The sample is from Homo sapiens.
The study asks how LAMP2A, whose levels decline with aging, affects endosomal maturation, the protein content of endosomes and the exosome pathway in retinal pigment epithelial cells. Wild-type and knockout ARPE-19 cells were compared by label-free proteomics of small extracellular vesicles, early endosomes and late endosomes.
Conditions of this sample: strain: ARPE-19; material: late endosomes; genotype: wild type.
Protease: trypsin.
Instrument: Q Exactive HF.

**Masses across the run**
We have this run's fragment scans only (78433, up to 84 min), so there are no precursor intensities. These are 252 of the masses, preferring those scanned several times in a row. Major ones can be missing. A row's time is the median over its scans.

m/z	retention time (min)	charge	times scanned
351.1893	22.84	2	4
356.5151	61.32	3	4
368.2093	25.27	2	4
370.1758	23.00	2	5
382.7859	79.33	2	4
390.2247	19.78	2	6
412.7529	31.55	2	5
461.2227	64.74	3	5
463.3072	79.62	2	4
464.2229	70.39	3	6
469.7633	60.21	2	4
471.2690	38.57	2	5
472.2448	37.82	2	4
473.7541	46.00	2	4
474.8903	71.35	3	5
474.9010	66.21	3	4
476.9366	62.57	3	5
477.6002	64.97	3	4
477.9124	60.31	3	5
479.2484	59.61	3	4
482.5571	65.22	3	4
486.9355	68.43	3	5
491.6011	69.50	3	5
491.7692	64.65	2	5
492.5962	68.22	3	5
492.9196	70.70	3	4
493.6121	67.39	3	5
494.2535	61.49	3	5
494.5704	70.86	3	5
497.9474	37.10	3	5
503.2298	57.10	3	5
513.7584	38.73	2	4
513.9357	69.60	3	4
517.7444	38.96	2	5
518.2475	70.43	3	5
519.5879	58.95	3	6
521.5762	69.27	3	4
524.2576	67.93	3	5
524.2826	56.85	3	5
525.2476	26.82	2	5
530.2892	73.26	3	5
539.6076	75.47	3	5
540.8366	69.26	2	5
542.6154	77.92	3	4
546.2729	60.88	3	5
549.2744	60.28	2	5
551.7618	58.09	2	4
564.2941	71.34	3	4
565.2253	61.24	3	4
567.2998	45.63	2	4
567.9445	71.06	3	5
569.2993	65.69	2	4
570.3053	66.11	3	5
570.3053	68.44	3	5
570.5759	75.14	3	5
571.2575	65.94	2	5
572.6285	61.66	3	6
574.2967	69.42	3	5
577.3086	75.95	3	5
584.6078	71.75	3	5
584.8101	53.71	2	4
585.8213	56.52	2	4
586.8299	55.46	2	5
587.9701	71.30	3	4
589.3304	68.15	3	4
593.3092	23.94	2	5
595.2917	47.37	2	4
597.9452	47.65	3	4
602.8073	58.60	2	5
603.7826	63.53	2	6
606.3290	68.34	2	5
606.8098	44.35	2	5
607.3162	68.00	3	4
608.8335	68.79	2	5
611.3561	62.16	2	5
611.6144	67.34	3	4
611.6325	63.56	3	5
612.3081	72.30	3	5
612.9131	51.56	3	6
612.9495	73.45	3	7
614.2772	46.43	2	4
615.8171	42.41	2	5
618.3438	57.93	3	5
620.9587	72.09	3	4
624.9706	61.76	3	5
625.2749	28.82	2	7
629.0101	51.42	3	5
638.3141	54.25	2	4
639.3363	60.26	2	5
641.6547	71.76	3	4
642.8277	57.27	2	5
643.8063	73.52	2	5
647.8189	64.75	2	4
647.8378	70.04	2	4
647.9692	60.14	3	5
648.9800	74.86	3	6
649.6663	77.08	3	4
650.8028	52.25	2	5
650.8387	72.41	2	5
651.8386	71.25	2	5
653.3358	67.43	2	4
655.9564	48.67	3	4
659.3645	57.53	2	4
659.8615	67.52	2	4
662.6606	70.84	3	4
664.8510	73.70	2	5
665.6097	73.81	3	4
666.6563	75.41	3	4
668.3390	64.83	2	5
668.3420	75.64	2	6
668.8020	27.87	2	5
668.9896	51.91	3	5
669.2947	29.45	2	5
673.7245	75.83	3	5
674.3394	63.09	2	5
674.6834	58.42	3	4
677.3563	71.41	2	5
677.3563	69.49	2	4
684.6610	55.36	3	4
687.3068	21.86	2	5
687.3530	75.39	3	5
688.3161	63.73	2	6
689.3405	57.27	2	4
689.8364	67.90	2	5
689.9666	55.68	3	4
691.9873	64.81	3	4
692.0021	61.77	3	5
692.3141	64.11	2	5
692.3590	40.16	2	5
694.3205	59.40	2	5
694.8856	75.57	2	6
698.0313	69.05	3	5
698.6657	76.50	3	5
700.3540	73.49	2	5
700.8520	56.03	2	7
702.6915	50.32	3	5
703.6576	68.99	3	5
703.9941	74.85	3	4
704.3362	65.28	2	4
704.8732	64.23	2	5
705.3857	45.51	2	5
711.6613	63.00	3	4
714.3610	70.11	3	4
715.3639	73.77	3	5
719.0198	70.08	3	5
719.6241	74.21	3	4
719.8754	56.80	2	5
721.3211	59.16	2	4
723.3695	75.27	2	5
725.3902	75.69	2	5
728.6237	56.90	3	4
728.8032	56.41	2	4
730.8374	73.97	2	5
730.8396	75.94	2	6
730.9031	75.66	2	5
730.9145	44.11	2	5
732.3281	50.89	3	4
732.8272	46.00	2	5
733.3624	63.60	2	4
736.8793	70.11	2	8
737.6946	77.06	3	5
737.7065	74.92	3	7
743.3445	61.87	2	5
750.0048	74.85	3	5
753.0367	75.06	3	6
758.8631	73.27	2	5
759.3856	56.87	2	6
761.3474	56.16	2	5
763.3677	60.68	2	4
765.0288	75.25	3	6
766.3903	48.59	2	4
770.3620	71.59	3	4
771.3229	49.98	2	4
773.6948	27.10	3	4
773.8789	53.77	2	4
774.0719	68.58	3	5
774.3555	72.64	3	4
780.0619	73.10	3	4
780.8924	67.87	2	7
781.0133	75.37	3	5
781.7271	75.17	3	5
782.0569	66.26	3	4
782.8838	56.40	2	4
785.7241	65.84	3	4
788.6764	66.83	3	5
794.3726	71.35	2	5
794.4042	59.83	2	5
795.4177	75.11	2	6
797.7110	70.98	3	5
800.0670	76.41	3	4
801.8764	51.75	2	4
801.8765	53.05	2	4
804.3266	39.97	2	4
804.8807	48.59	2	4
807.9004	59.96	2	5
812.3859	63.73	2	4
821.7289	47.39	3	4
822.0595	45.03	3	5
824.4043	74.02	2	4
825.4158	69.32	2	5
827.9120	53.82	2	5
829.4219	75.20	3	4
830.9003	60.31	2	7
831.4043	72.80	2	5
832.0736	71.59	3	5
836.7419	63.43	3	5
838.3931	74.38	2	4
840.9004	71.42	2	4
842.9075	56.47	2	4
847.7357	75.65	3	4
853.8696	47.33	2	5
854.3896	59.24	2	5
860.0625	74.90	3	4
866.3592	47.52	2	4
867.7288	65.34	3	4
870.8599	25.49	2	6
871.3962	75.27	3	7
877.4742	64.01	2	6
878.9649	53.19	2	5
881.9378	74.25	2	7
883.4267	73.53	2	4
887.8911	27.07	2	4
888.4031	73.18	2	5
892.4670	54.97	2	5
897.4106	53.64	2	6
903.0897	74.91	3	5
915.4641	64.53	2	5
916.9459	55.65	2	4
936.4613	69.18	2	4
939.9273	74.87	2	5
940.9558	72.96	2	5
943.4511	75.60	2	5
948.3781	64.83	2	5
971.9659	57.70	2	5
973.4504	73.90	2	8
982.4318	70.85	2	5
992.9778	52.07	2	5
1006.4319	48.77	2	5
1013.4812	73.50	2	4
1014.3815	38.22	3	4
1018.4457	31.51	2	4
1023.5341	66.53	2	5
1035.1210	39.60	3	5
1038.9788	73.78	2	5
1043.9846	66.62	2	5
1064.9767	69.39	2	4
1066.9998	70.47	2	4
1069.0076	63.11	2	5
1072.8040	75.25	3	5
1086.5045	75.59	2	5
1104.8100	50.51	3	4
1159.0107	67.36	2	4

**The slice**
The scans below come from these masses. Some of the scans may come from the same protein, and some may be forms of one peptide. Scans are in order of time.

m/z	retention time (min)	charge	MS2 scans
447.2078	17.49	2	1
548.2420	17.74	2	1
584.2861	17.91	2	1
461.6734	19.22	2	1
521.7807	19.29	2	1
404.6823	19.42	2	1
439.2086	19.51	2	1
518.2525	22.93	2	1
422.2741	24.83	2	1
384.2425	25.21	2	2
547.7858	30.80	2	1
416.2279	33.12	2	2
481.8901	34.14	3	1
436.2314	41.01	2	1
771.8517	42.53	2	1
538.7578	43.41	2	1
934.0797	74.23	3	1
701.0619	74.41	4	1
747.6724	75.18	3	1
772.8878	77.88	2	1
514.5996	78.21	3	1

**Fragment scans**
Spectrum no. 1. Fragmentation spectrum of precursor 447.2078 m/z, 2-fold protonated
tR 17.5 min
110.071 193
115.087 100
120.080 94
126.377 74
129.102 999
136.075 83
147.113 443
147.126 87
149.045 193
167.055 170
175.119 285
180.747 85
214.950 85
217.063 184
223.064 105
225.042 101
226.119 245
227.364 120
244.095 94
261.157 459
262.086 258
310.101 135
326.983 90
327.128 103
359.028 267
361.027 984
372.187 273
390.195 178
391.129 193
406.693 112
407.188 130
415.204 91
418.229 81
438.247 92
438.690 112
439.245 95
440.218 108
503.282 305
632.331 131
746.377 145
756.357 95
Best candidate: M[+15.9949]NELENK - 0.90
Ion assignments: 129.102 y1-H2O; 147.113 y1; 261.157 y2; 262.086 b2; 327.128 b3-CH4SO; 372.187 y3-H2O; 390.195 y3; 391.129 b3; 415.204 precursor-CH4SO(2+); 438.690 precursor-NH3(2+); 503.282 y4; 632.331 y5; 746.377 y6

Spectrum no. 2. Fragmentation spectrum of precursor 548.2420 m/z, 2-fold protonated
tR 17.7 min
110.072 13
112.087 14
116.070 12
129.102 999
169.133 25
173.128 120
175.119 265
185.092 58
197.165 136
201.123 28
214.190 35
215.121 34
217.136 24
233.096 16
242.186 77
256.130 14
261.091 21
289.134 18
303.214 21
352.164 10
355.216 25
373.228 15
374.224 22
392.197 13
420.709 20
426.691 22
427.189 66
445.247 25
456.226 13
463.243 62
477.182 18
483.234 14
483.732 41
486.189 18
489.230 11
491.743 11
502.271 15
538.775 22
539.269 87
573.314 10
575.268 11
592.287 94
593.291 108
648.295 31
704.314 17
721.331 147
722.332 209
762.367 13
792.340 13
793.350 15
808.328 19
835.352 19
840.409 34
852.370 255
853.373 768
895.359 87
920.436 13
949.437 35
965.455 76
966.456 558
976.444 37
Best candidate: SLSC[+57.0215]TQEDR - 0.35
Ion assignments: 112.087 imm R-NH3; 173.128 a2; 175.119 y1; 201.123 b2; 648.295 y5; 808.328 y6; 895.359 y7

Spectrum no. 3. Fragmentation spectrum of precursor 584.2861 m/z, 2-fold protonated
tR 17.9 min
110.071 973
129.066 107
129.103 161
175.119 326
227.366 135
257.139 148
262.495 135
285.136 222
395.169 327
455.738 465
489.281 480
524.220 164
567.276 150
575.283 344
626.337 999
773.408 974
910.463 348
Best candidate: EQHFHSQVR - 0.99
Ion assignments: 110.071 imm H; 175.119 y1; 257.139 int. HF-CO; 285.136 int. HF; 395.169 b3; 455.738 y7(2+); 489.281 y4; 524.220 b4-H2O; 575.283 precursor-H2O(2+); 626.337 y5; 773.408 y6; 910.463 y7

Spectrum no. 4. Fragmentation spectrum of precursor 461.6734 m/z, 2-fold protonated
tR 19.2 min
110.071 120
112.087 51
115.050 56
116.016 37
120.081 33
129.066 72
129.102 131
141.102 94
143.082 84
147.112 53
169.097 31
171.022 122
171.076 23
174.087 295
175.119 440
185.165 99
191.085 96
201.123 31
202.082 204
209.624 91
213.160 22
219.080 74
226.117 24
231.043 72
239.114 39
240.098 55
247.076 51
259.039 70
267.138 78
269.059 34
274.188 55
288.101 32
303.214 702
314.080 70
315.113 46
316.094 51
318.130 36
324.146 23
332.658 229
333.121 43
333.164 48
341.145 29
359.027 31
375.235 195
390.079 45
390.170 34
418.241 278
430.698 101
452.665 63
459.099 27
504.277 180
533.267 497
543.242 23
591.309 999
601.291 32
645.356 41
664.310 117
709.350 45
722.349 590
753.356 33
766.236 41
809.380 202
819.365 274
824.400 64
Best candidate: C[+39.9949]DMDDKR - 0.90
Ion assignments: 112.087 imm R-NH3; 116.016 a1; 175.119 y1; 231.043 a2; 259.039 b2; 267.138 y4(2+); 303.214 y2; 324.146 y5-NH3(2+); 332.658 y5(2+); 390.079 b3; 390.170 y6(2+); 418.241 y3; 452.665 precursor-H2O(2+); 533.267 y4; 664.310 y5

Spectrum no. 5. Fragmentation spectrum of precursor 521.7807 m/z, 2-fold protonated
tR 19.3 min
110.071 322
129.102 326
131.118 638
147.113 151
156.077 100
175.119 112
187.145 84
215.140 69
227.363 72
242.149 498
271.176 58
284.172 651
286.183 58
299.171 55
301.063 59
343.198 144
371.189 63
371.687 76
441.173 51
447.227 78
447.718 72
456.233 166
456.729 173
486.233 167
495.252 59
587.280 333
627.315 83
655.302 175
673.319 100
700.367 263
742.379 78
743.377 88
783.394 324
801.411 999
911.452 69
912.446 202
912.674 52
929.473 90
Best candidate: IQTLTSDHK - 0.99
Ion assignments: 110.071 imm H; 129.102 y1-H2O; 147.113 y1; 187.145 int. TL-CO; 215.140 int. TL; 242.149 b2; 284.172 y2; 343.198 b3; 441.173 int. TSDH; 456.233 y8-H2O(2+); 456.729 y8-NH3(2+); 486.233 y4; 587.280 y5; 700.367 y6; 783.394 y7-H2O; 801.411 y7; 911.452 y8-H2O; 912.446 y8-NH3; 929.473 y8

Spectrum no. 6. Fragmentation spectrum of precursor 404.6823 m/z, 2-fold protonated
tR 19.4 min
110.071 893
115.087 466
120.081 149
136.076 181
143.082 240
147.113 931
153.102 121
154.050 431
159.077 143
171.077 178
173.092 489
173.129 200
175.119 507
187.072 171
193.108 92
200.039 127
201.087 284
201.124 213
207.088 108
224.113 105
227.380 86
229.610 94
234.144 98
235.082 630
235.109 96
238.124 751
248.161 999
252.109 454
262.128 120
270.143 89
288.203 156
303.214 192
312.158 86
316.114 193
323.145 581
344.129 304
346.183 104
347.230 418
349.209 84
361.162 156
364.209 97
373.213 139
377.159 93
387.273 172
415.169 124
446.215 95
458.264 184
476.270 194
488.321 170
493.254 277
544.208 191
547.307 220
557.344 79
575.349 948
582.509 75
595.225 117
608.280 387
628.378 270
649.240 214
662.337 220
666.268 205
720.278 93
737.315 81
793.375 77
Best candidate: AEDFGNR - 0.98
Ion assignments: 120.081 imm F; 173.092 a2; 175.119 y1; 201.087 b2; 316.114 b3; 346.183 y3; 493.254 y4; 608.280 y5; 737.315 y6
Likely co-fragmented peptide: ANHPMDAEVTK/3 at m/z 404.86, with 147.113 y1; 248.161 y2; 323.145 b3; 347.230 y3; 476.270 y4; 547.307 y5; 662.337 y6; 666.268 b6; 793.375 y7

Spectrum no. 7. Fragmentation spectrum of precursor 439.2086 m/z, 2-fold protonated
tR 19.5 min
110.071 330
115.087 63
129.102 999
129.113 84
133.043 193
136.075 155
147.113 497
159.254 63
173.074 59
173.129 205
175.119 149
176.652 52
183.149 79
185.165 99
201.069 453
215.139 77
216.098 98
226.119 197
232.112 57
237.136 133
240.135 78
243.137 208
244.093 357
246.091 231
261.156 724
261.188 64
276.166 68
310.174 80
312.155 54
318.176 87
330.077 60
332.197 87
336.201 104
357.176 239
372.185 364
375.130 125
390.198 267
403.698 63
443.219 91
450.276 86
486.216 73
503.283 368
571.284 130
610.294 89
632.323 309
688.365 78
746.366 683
Relative to scan 1, the neutral mass is about 16.00 Da lighter. Shared peaks include scan 1's y1, y2, y3, y4, y5 and y6. Shifted by that mass: that scan's b2 to 246.091, b3 to 375.130.
Best candidate: MNELENK - 0.99
Ion assignments: 129.102 y1-H2O; 147.113 y1; 216.098 int. NE-CO; 243.137 y4-H2O(2+); 244.093 int. NE; 246.091 b2; 261.156 y2; 357.176 int. NEL; 372.185 y3-H2O; 375.130 b3; 390.198 y3; 486.216 int. NELE; 503.283 y4; 632.323 y5; 746.366 y6

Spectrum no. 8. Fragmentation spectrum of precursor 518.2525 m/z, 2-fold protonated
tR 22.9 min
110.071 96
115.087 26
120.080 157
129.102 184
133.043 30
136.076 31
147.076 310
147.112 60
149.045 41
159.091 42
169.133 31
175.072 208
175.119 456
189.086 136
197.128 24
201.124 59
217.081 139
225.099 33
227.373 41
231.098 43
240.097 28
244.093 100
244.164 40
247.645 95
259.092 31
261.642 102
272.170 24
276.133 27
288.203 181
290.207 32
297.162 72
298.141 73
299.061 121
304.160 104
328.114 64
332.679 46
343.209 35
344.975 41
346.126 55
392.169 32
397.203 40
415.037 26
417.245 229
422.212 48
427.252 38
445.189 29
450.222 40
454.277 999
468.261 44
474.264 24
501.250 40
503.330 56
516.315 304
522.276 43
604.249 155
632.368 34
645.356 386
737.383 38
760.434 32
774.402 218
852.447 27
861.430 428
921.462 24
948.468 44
Best candidate: SSSEEVLER - 0.99
Ion assignments: 147.076 a2; 175.072 b2; 175.119 y1; 189.086 int. SE-CO; 217.081 int. SE; 231.098 int. EE-CO; 244.093 b3-H2O; 259.092 int. EE; 304.160 y2; 328.114 int. SEE-H2O; 346.126 int. SEE; 417.245 y3; 422.212 y7-H2O(2+); 516.315 y4; 645.356 y5; 774.402 y6; 861.430 y7; 948.468 y8

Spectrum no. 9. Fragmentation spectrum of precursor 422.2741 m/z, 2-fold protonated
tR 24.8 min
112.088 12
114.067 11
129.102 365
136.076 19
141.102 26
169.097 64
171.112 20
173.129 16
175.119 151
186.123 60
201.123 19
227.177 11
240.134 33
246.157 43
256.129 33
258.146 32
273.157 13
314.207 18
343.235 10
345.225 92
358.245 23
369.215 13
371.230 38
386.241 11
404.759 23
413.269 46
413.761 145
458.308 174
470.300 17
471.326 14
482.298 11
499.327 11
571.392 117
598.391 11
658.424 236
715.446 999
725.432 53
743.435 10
Best candidate: KGSLLVAR - 0.99
Ion assignments: 112.088 imm R-NH3; 169.097 b2-NH3; 171.112 int. VA; 173.129 int. SL-CO; 175.119 y1; 186.123 b2; 201.123 int. SL; 227.177 int. LL; 240.134 int. GSL-H2O; 246.157 y2; 256.129 b3-NH3; 258.146 int. GSL; 273.157 b3; 314.207 int. SLL; 345.225 y3; 358.245 a4; 369.215 b4-NH3; 371.230 int. GSLL; 386.241 b4; 413.269 precursor-H2O(2+); 413.761 precursor-NH3(2+); 458.308 y4; 471.326 a5; 482.298 b5-NH3; 499.327 b5; 571.392 y5; 598.391 b6; 658.424 y6; 715.446 y7

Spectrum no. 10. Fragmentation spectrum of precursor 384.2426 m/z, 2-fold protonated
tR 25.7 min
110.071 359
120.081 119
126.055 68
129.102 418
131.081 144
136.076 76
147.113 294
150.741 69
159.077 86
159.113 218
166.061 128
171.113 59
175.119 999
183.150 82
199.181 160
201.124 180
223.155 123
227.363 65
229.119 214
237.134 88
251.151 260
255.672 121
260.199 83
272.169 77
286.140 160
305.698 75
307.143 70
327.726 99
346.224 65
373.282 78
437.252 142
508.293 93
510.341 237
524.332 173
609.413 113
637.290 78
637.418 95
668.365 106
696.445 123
Best candidate: ASVHLLK - 0.99
Ion assignments: 110.071 imm H; 129.102 y1-H2O; 131.081 a2; 147.113 y1; 159.077 b2; 255.672 y4(2+); 260.199 y2; 373.282 y3; 437.252 int. SVHL; 508.293 b5; 510.341 y4; 609.413 y5; 696.445 y6

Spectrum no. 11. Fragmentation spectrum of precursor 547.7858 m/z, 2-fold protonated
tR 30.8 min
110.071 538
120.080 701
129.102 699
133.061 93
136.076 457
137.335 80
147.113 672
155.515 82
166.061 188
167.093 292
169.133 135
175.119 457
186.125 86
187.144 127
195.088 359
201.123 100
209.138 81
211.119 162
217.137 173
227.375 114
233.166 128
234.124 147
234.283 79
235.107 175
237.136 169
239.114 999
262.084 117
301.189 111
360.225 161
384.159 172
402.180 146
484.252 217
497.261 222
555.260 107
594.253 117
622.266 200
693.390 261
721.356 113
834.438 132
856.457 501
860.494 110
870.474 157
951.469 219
Best candidate: THYGYINVK - 0.99
Ion assignments: 110.071 imm H; 129.102 y1-H2O; 136.076 imm Y; 147.113 y1; 211.119 a2; 239.114 b2; 360.225 y3; 384.159 int. YGY; 402.180 b3; 497.261 y8(2+); 622.266 b5; 693.390 y6; 856.457 y7

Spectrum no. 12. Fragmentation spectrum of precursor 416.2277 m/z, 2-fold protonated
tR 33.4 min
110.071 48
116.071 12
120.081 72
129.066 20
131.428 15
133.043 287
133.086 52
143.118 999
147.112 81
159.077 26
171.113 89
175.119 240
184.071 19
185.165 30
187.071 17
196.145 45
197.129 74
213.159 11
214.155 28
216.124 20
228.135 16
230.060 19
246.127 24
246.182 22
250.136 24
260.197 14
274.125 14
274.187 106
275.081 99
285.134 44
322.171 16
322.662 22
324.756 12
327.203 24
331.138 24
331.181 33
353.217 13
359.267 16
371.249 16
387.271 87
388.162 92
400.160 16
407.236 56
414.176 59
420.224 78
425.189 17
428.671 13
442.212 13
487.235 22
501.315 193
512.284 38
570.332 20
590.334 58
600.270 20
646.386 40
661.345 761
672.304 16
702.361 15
Best candidate: GIC[+57.0215]NLVR - 0.98
Ion assignments: 133.043 imm C(cam); 143.118 a2; 171.113 b2; 175.119 y1; 185.165 int. LV-CO; 213.159 int. LV; 228.135 int. NL; 274.187 y2; 275.081 int. C[+57.0215]N; 322.662 y5-NH3(2+); 327.203 int. NLV; 387.271 y3; 388.162 int. IC[+57.0215]N; 487.235 int. C[+57.0215]NLV; 501.315 y4; 661.345 y5

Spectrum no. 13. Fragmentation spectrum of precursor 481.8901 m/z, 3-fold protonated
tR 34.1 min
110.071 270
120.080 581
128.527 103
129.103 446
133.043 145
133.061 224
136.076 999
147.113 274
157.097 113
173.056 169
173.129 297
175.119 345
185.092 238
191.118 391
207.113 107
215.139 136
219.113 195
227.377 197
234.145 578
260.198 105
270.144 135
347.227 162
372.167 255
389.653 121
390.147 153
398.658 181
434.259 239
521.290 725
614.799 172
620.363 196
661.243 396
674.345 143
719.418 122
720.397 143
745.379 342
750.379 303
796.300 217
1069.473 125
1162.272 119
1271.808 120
Best candidate: SFHC[+57.0215]EYVSSLSK - 0.99
Ion assignments: 110.071 imm H; 120.080 imm F; 129.103 y1-H2O; 133.043 imm C(cam); 136.076 imm Y; 147.113 y1; 207.113 a2; 234.145 y2; 347.227 y3; 372.167 b3; 434.259 y4; 521.290 y5; 620.363 y6; 661.243 b5

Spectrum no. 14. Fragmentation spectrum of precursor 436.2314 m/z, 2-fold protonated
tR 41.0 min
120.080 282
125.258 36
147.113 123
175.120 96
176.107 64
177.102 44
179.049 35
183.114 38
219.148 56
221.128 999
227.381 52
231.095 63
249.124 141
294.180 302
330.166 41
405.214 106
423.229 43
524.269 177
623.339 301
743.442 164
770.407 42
Best candidate: TFVTEFK - 0.99
Ion assignments: 120.080 imm F; 147.113 y1; 221.128 a2; 231.095 int. TE; 249.124 b2; 294.180 y2; 330.166 int. VTE; 405.214 y3-H2O; 423.229 y3; 524.269 y4; 623.339 y5; 770.407 y6

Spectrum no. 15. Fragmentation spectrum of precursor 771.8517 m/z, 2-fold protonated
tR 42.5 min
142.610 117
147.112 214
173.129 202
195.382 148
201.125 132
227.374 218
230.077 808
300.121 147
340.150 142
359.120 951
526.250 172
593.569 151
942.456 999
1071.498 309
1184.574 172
Best candidate: NDEIEPTAFSYEK - 0.99
Ion assignments: 147.112 y1; 230.077 b2; 359.120 b3; 526.250 y4; 942.456 y8; 1071.498 y9; 1184.574 y10

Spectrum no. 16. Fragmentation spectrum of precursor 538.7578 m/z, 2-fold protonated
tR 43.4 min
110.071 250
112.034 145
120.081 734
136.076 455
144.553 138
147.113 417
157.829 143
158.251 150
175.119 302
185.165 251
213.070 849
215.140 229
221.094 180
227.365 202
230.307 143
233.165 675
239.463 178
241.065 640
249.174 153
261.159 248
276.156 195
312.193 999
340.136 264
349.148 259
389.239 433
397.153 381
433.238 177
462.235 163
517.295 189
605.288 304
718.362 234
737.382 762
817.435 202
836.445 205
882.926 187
Best candidate: C[+39.9949]PVGYQLEK - 0.75
Ion assignments: 136.076 imm Y; 147.113 y1; 213.070 a2; 241.065 b2; 276.156 y2; 340.136 b3; 349.148 int. GYQ; 389.239 y3; 397.153 b4; 462.235 int. GYQL; 517.295 y4; 737.382 y6; 836.445 y7

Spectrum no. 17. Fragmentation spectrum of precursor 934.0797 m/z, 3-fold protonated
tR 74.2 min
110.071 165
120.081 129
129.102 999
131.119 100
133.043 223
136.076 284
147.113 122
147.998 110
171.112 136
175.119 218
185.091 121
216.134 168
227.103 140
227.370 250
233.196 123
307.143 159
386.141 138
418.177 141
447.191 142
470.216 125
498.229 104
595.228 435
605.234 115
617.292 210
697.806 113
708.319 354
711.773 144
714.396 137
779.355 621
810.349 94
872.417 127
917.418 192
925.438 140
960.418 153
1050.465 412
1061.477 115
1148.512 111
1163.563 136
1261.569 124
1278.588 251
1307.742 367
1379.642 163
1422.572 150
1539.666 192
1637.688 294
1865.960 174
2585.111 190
Best candidate: KSPEC[+57.0215]DKDTSIC[+57.0215]TDLDGVALC[+57.0215]QC[+57.0215]K - 0.99
Ion assignments: 129.102 y1-H2O; 133.043 imm C(cam); 147.113 y1; 171.112 int. VA; 185.091 int. SP; 216.134 b2; 227.103 int. PE; 307.143 y2; 418.177 y3-NH3; 595.228 y4; 708.319 y5; 779.355 y6; 810.349 b14-H2O(2+); 960.418 b8; 1050.465 y9; 1061.477 b9; 1163.563 y10; 1261.569 b11; 1278.588 y11; 1379.642 y12; 1539.666 y13; 1637.688 b14; 2585.111 y22

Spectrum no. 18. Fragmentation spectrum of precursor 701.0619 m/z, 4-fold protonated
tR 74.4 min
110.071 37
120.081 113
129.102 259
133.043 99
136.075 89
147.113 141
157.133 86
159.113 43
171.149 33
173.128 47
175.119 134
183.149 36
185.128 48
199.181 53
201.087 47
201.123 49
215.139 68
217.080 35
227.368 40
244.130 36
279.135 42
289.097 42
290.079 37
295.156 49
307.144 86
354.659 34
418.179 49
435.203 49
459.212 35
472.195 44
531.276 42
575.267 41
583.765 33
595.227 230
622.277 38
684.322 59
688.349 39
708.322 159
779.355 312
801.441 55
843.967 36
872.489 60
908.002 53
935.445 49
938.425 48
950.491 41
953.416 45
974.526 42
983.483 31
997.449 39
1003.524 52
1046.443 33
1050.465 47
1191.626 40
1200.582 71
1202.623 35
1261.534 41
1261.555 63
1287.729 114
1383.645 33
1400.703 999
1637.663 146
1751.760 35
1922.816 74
Best candidate: KSPEC[+57.0215]DKDTSIC[+57.0215]TDLDGVALC[+57.0215]QC[+57.0215]K with an M+1 precursor - 0.90
Ion assignments: 129.102 y1-H2O; 133.043 imm C(cam); 147.113 y1; 307.144 y2; 354.659 y5(2+); 418.179 y3-NH3; 435.203 y3; 472.195 b8-NH3(2+); 595.227 y4; 622.277 b11-H2O(2+); 708.322 y5; 779.355 y6; 935.445 y8; 1050.465 y9; 1261.555 b11; 1637.663 b14; 1922.816 b17

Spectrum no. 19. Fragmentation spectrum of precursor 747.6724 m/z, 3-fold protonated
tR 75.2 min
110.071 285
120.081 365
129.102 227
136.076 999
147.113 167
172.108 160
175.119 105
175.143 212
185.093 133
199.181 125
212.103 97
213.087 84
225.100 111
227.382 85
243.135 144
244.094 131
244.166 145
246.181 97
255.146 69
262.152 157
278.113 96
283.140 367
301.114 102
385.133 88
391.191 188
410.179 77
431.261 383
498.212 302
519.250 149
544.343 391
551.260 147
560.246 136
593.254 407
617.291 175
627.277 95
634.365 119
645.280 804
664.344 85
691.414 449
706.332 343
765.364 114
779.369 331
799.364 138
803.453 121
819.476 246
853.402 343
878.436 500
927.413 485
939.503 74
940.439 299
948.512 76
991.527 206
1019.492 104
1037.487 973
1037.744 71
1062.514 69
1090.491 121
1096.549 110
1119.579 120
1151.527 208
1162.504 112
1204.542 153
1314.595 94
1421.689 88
Best candidate: HSC[+57.0215]IFPGQYNPSFISDESR - 0.99
Ion assignments: 110.071 imm H; 120.081 imm F; 136.076 imm Y; 175.119 y1; 185.093 int. PS; 212.103 int. NP; 225.100 b2; 262.152 y2; 278.113 int. YN; 283.140 int. PGQ; 385.133 b3; 391.191 y3; 498.212 b4; 519.250 y9(2+); 560.246 int. PGQYN; 593.254 y5; 617.291 a5; 627.277 b5-H2O; 645.280 b5; 706.332 y6; 799.364 b7; 853.402 y7; 927.413 b8; 940.439 y8; 1019.492 y9-H2O; 1037.487 y9; 1090.491 b9; 1151.527 y10; 1204.542 b10; 1314.595 y11

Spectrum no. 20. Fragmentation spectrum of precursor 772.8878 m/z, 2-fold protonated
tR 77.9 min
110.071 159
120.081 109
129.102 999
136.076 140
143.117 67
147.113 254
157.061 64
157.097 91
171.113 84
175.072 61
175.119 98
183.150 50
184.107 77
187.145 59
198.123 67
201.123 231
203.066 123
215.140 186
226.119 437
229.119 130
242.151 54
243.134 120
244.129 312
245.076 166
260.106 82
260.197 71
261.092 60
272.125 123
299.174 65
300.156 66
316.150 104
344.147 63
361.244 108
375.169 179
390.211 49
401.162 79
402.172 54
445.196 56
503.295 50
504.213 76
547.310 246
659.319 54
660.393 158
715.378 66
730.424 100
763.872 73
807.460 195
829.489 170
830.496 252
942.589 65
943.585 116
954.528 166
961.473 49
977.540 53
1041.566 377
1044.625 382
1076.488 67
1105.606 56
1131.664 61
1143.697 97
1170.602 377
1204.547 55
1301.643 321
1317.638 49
Best candidate: DKMESFFLGETLK - 0.99
Ion assignments: 120.081 imm F; 129.102 y1-H2O; 147.113 y1; 226.119 b2-H2O; 244.129 b2; 260.197 y2; 300.156 int. LGE; 361.244 y3; 375.169 b3; 504.213 b4; 547.310 y5; 660.393 y6; 715.378 y12(2+); 807.460 y7; 954.528 y8; 1041.566 y9; 1170.602 y10; 1301.643 y11
Likely co-fragmented peptide: GVDEVTIVNILTNR/2 at m/z 771.93, with 157.097 b2; 175.119 y1; 272.125 b3; 390.211 y3; 503.295 y4; 730.424 y6; 829.489 y7

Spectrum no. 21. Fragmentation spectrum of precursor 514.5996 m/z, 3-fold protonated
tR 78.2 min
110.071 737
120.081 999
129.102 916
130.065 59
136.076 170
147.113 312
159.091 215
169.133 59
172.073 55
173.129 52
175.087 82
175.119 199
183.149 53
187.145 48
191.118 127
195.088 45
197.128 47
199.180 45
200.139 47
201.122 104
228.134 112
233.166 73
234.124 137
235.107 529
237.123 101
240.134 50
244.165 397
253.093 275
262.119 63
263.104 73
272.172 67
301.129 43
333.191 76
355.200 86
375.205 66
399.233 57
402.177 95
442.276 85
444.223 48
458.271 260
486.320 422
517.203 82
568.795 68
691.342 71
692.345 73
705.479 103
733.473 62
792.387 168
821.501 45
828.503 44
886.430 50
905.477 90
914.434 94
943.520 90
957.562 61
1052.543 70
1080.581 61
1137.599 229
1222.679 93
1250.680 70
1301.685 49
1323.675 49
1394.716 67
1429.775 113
Best candidate: FAWGHDELKPVSR - 0.99
Ion assignments: 110.071 imm H; 120.081 imm F; 159.091 imm W; 175.119 y1; 191.118 a2; 458.271 y4; 943.520 y8; 1080.581 y9; 1137.599 y10; 1323.675 y11; 1394.716 y12

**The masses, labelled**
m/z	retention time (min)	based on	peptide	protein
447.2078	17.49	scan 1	M[+15.9949]NELENK	OSTM1
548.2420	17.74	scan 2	SLSC[+57.0215]TQEDR (only a guess)	SLC9A7, if the peptide is right
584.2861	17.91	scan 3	EQHFHSQVR	LMBR1
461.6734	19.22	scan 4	C[+39.9949]DMDDKR	RAB10
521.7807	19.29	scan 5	IQTLTSDHK	PLCB4
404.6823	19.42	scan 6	AEDFGNR	MAN1B1
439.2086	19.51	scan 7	MNELENK	OSTM1
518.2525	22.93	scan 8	SSSEEVLER	SLC9A7
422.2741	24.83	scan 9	KGSLLVAR	ATP6AP1
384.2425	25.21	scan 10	ASVHLLK	HEG1
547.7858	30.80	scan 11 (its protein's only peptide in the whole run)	THYGYINVK	ST6GALNAC3 (rests on one peptide)
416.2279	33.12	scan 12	GIC[+57.0215]NLVR	HEG1
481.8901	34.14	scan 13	SFHC[+57.0215]EYVSSLSK	ATP6AP1
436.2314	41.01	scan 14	TFVTEFK	HEG1
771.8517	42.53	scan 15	NDEIEPTAFSYEK	PLCB4
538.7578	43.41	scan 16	C[+39.9949]PVGYQLEK (uncertain)	HEG1, if the peptide is right
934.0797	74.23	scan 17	KSPEC[+57.0215]DKDTSIC[+57.0215]TDLDGVALC[+57.0215]QC[+57.0215]K	HEG1
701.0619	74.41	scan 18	KSPEC[+57.0215]DKDTSIC[+57.0215]TDLDGVALC[+57.0215]QC[+57.0215]K with an M+1 precursor	HEG1
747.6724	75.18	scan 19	HSC[+57.0215]IFPGQYNPSFISDESR	HEG1
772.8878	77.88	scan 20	DKMESFFLGETLK	MAN1B1
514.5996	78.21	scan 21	FAWGHDELKPVSR	MAN1B1

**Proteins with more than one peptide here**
- Scans 5 and 15: 2 peptides of 1-phosphatidylinositol 4,5-bisphosphate phosphodiesterase beta-4 (PLCB4, Q15147). These scans cover residues 196-208 and 1002-1010 of its 1175 residues.
- Scans 6, 20 and 21: 3 peptides of Endoplasmic reticulum mannosyl-oligosaccharide 1,2-alpha-mannosidase (MAN1B1, Q9UKM7). These scans cover residues 267-279, 355-361 and 654-666 of its 699 residues.
- Scans 9 and 13: 2 peptides of V-type proton ATPase subunit S1 (ATP6AP1, Q15904). These scans cover residues 368-387 of its 470 residues.
- Scans 10, 12, 14, 17, 18 and 19: 5 peptides of Protein HEG homolog 1 (HEG1, Q9ULI3). These scans cover residues 697-703, 1060-1073, 1180-1203 and 1358-1376 of its 1381 residues. Scan 16 may belong here too.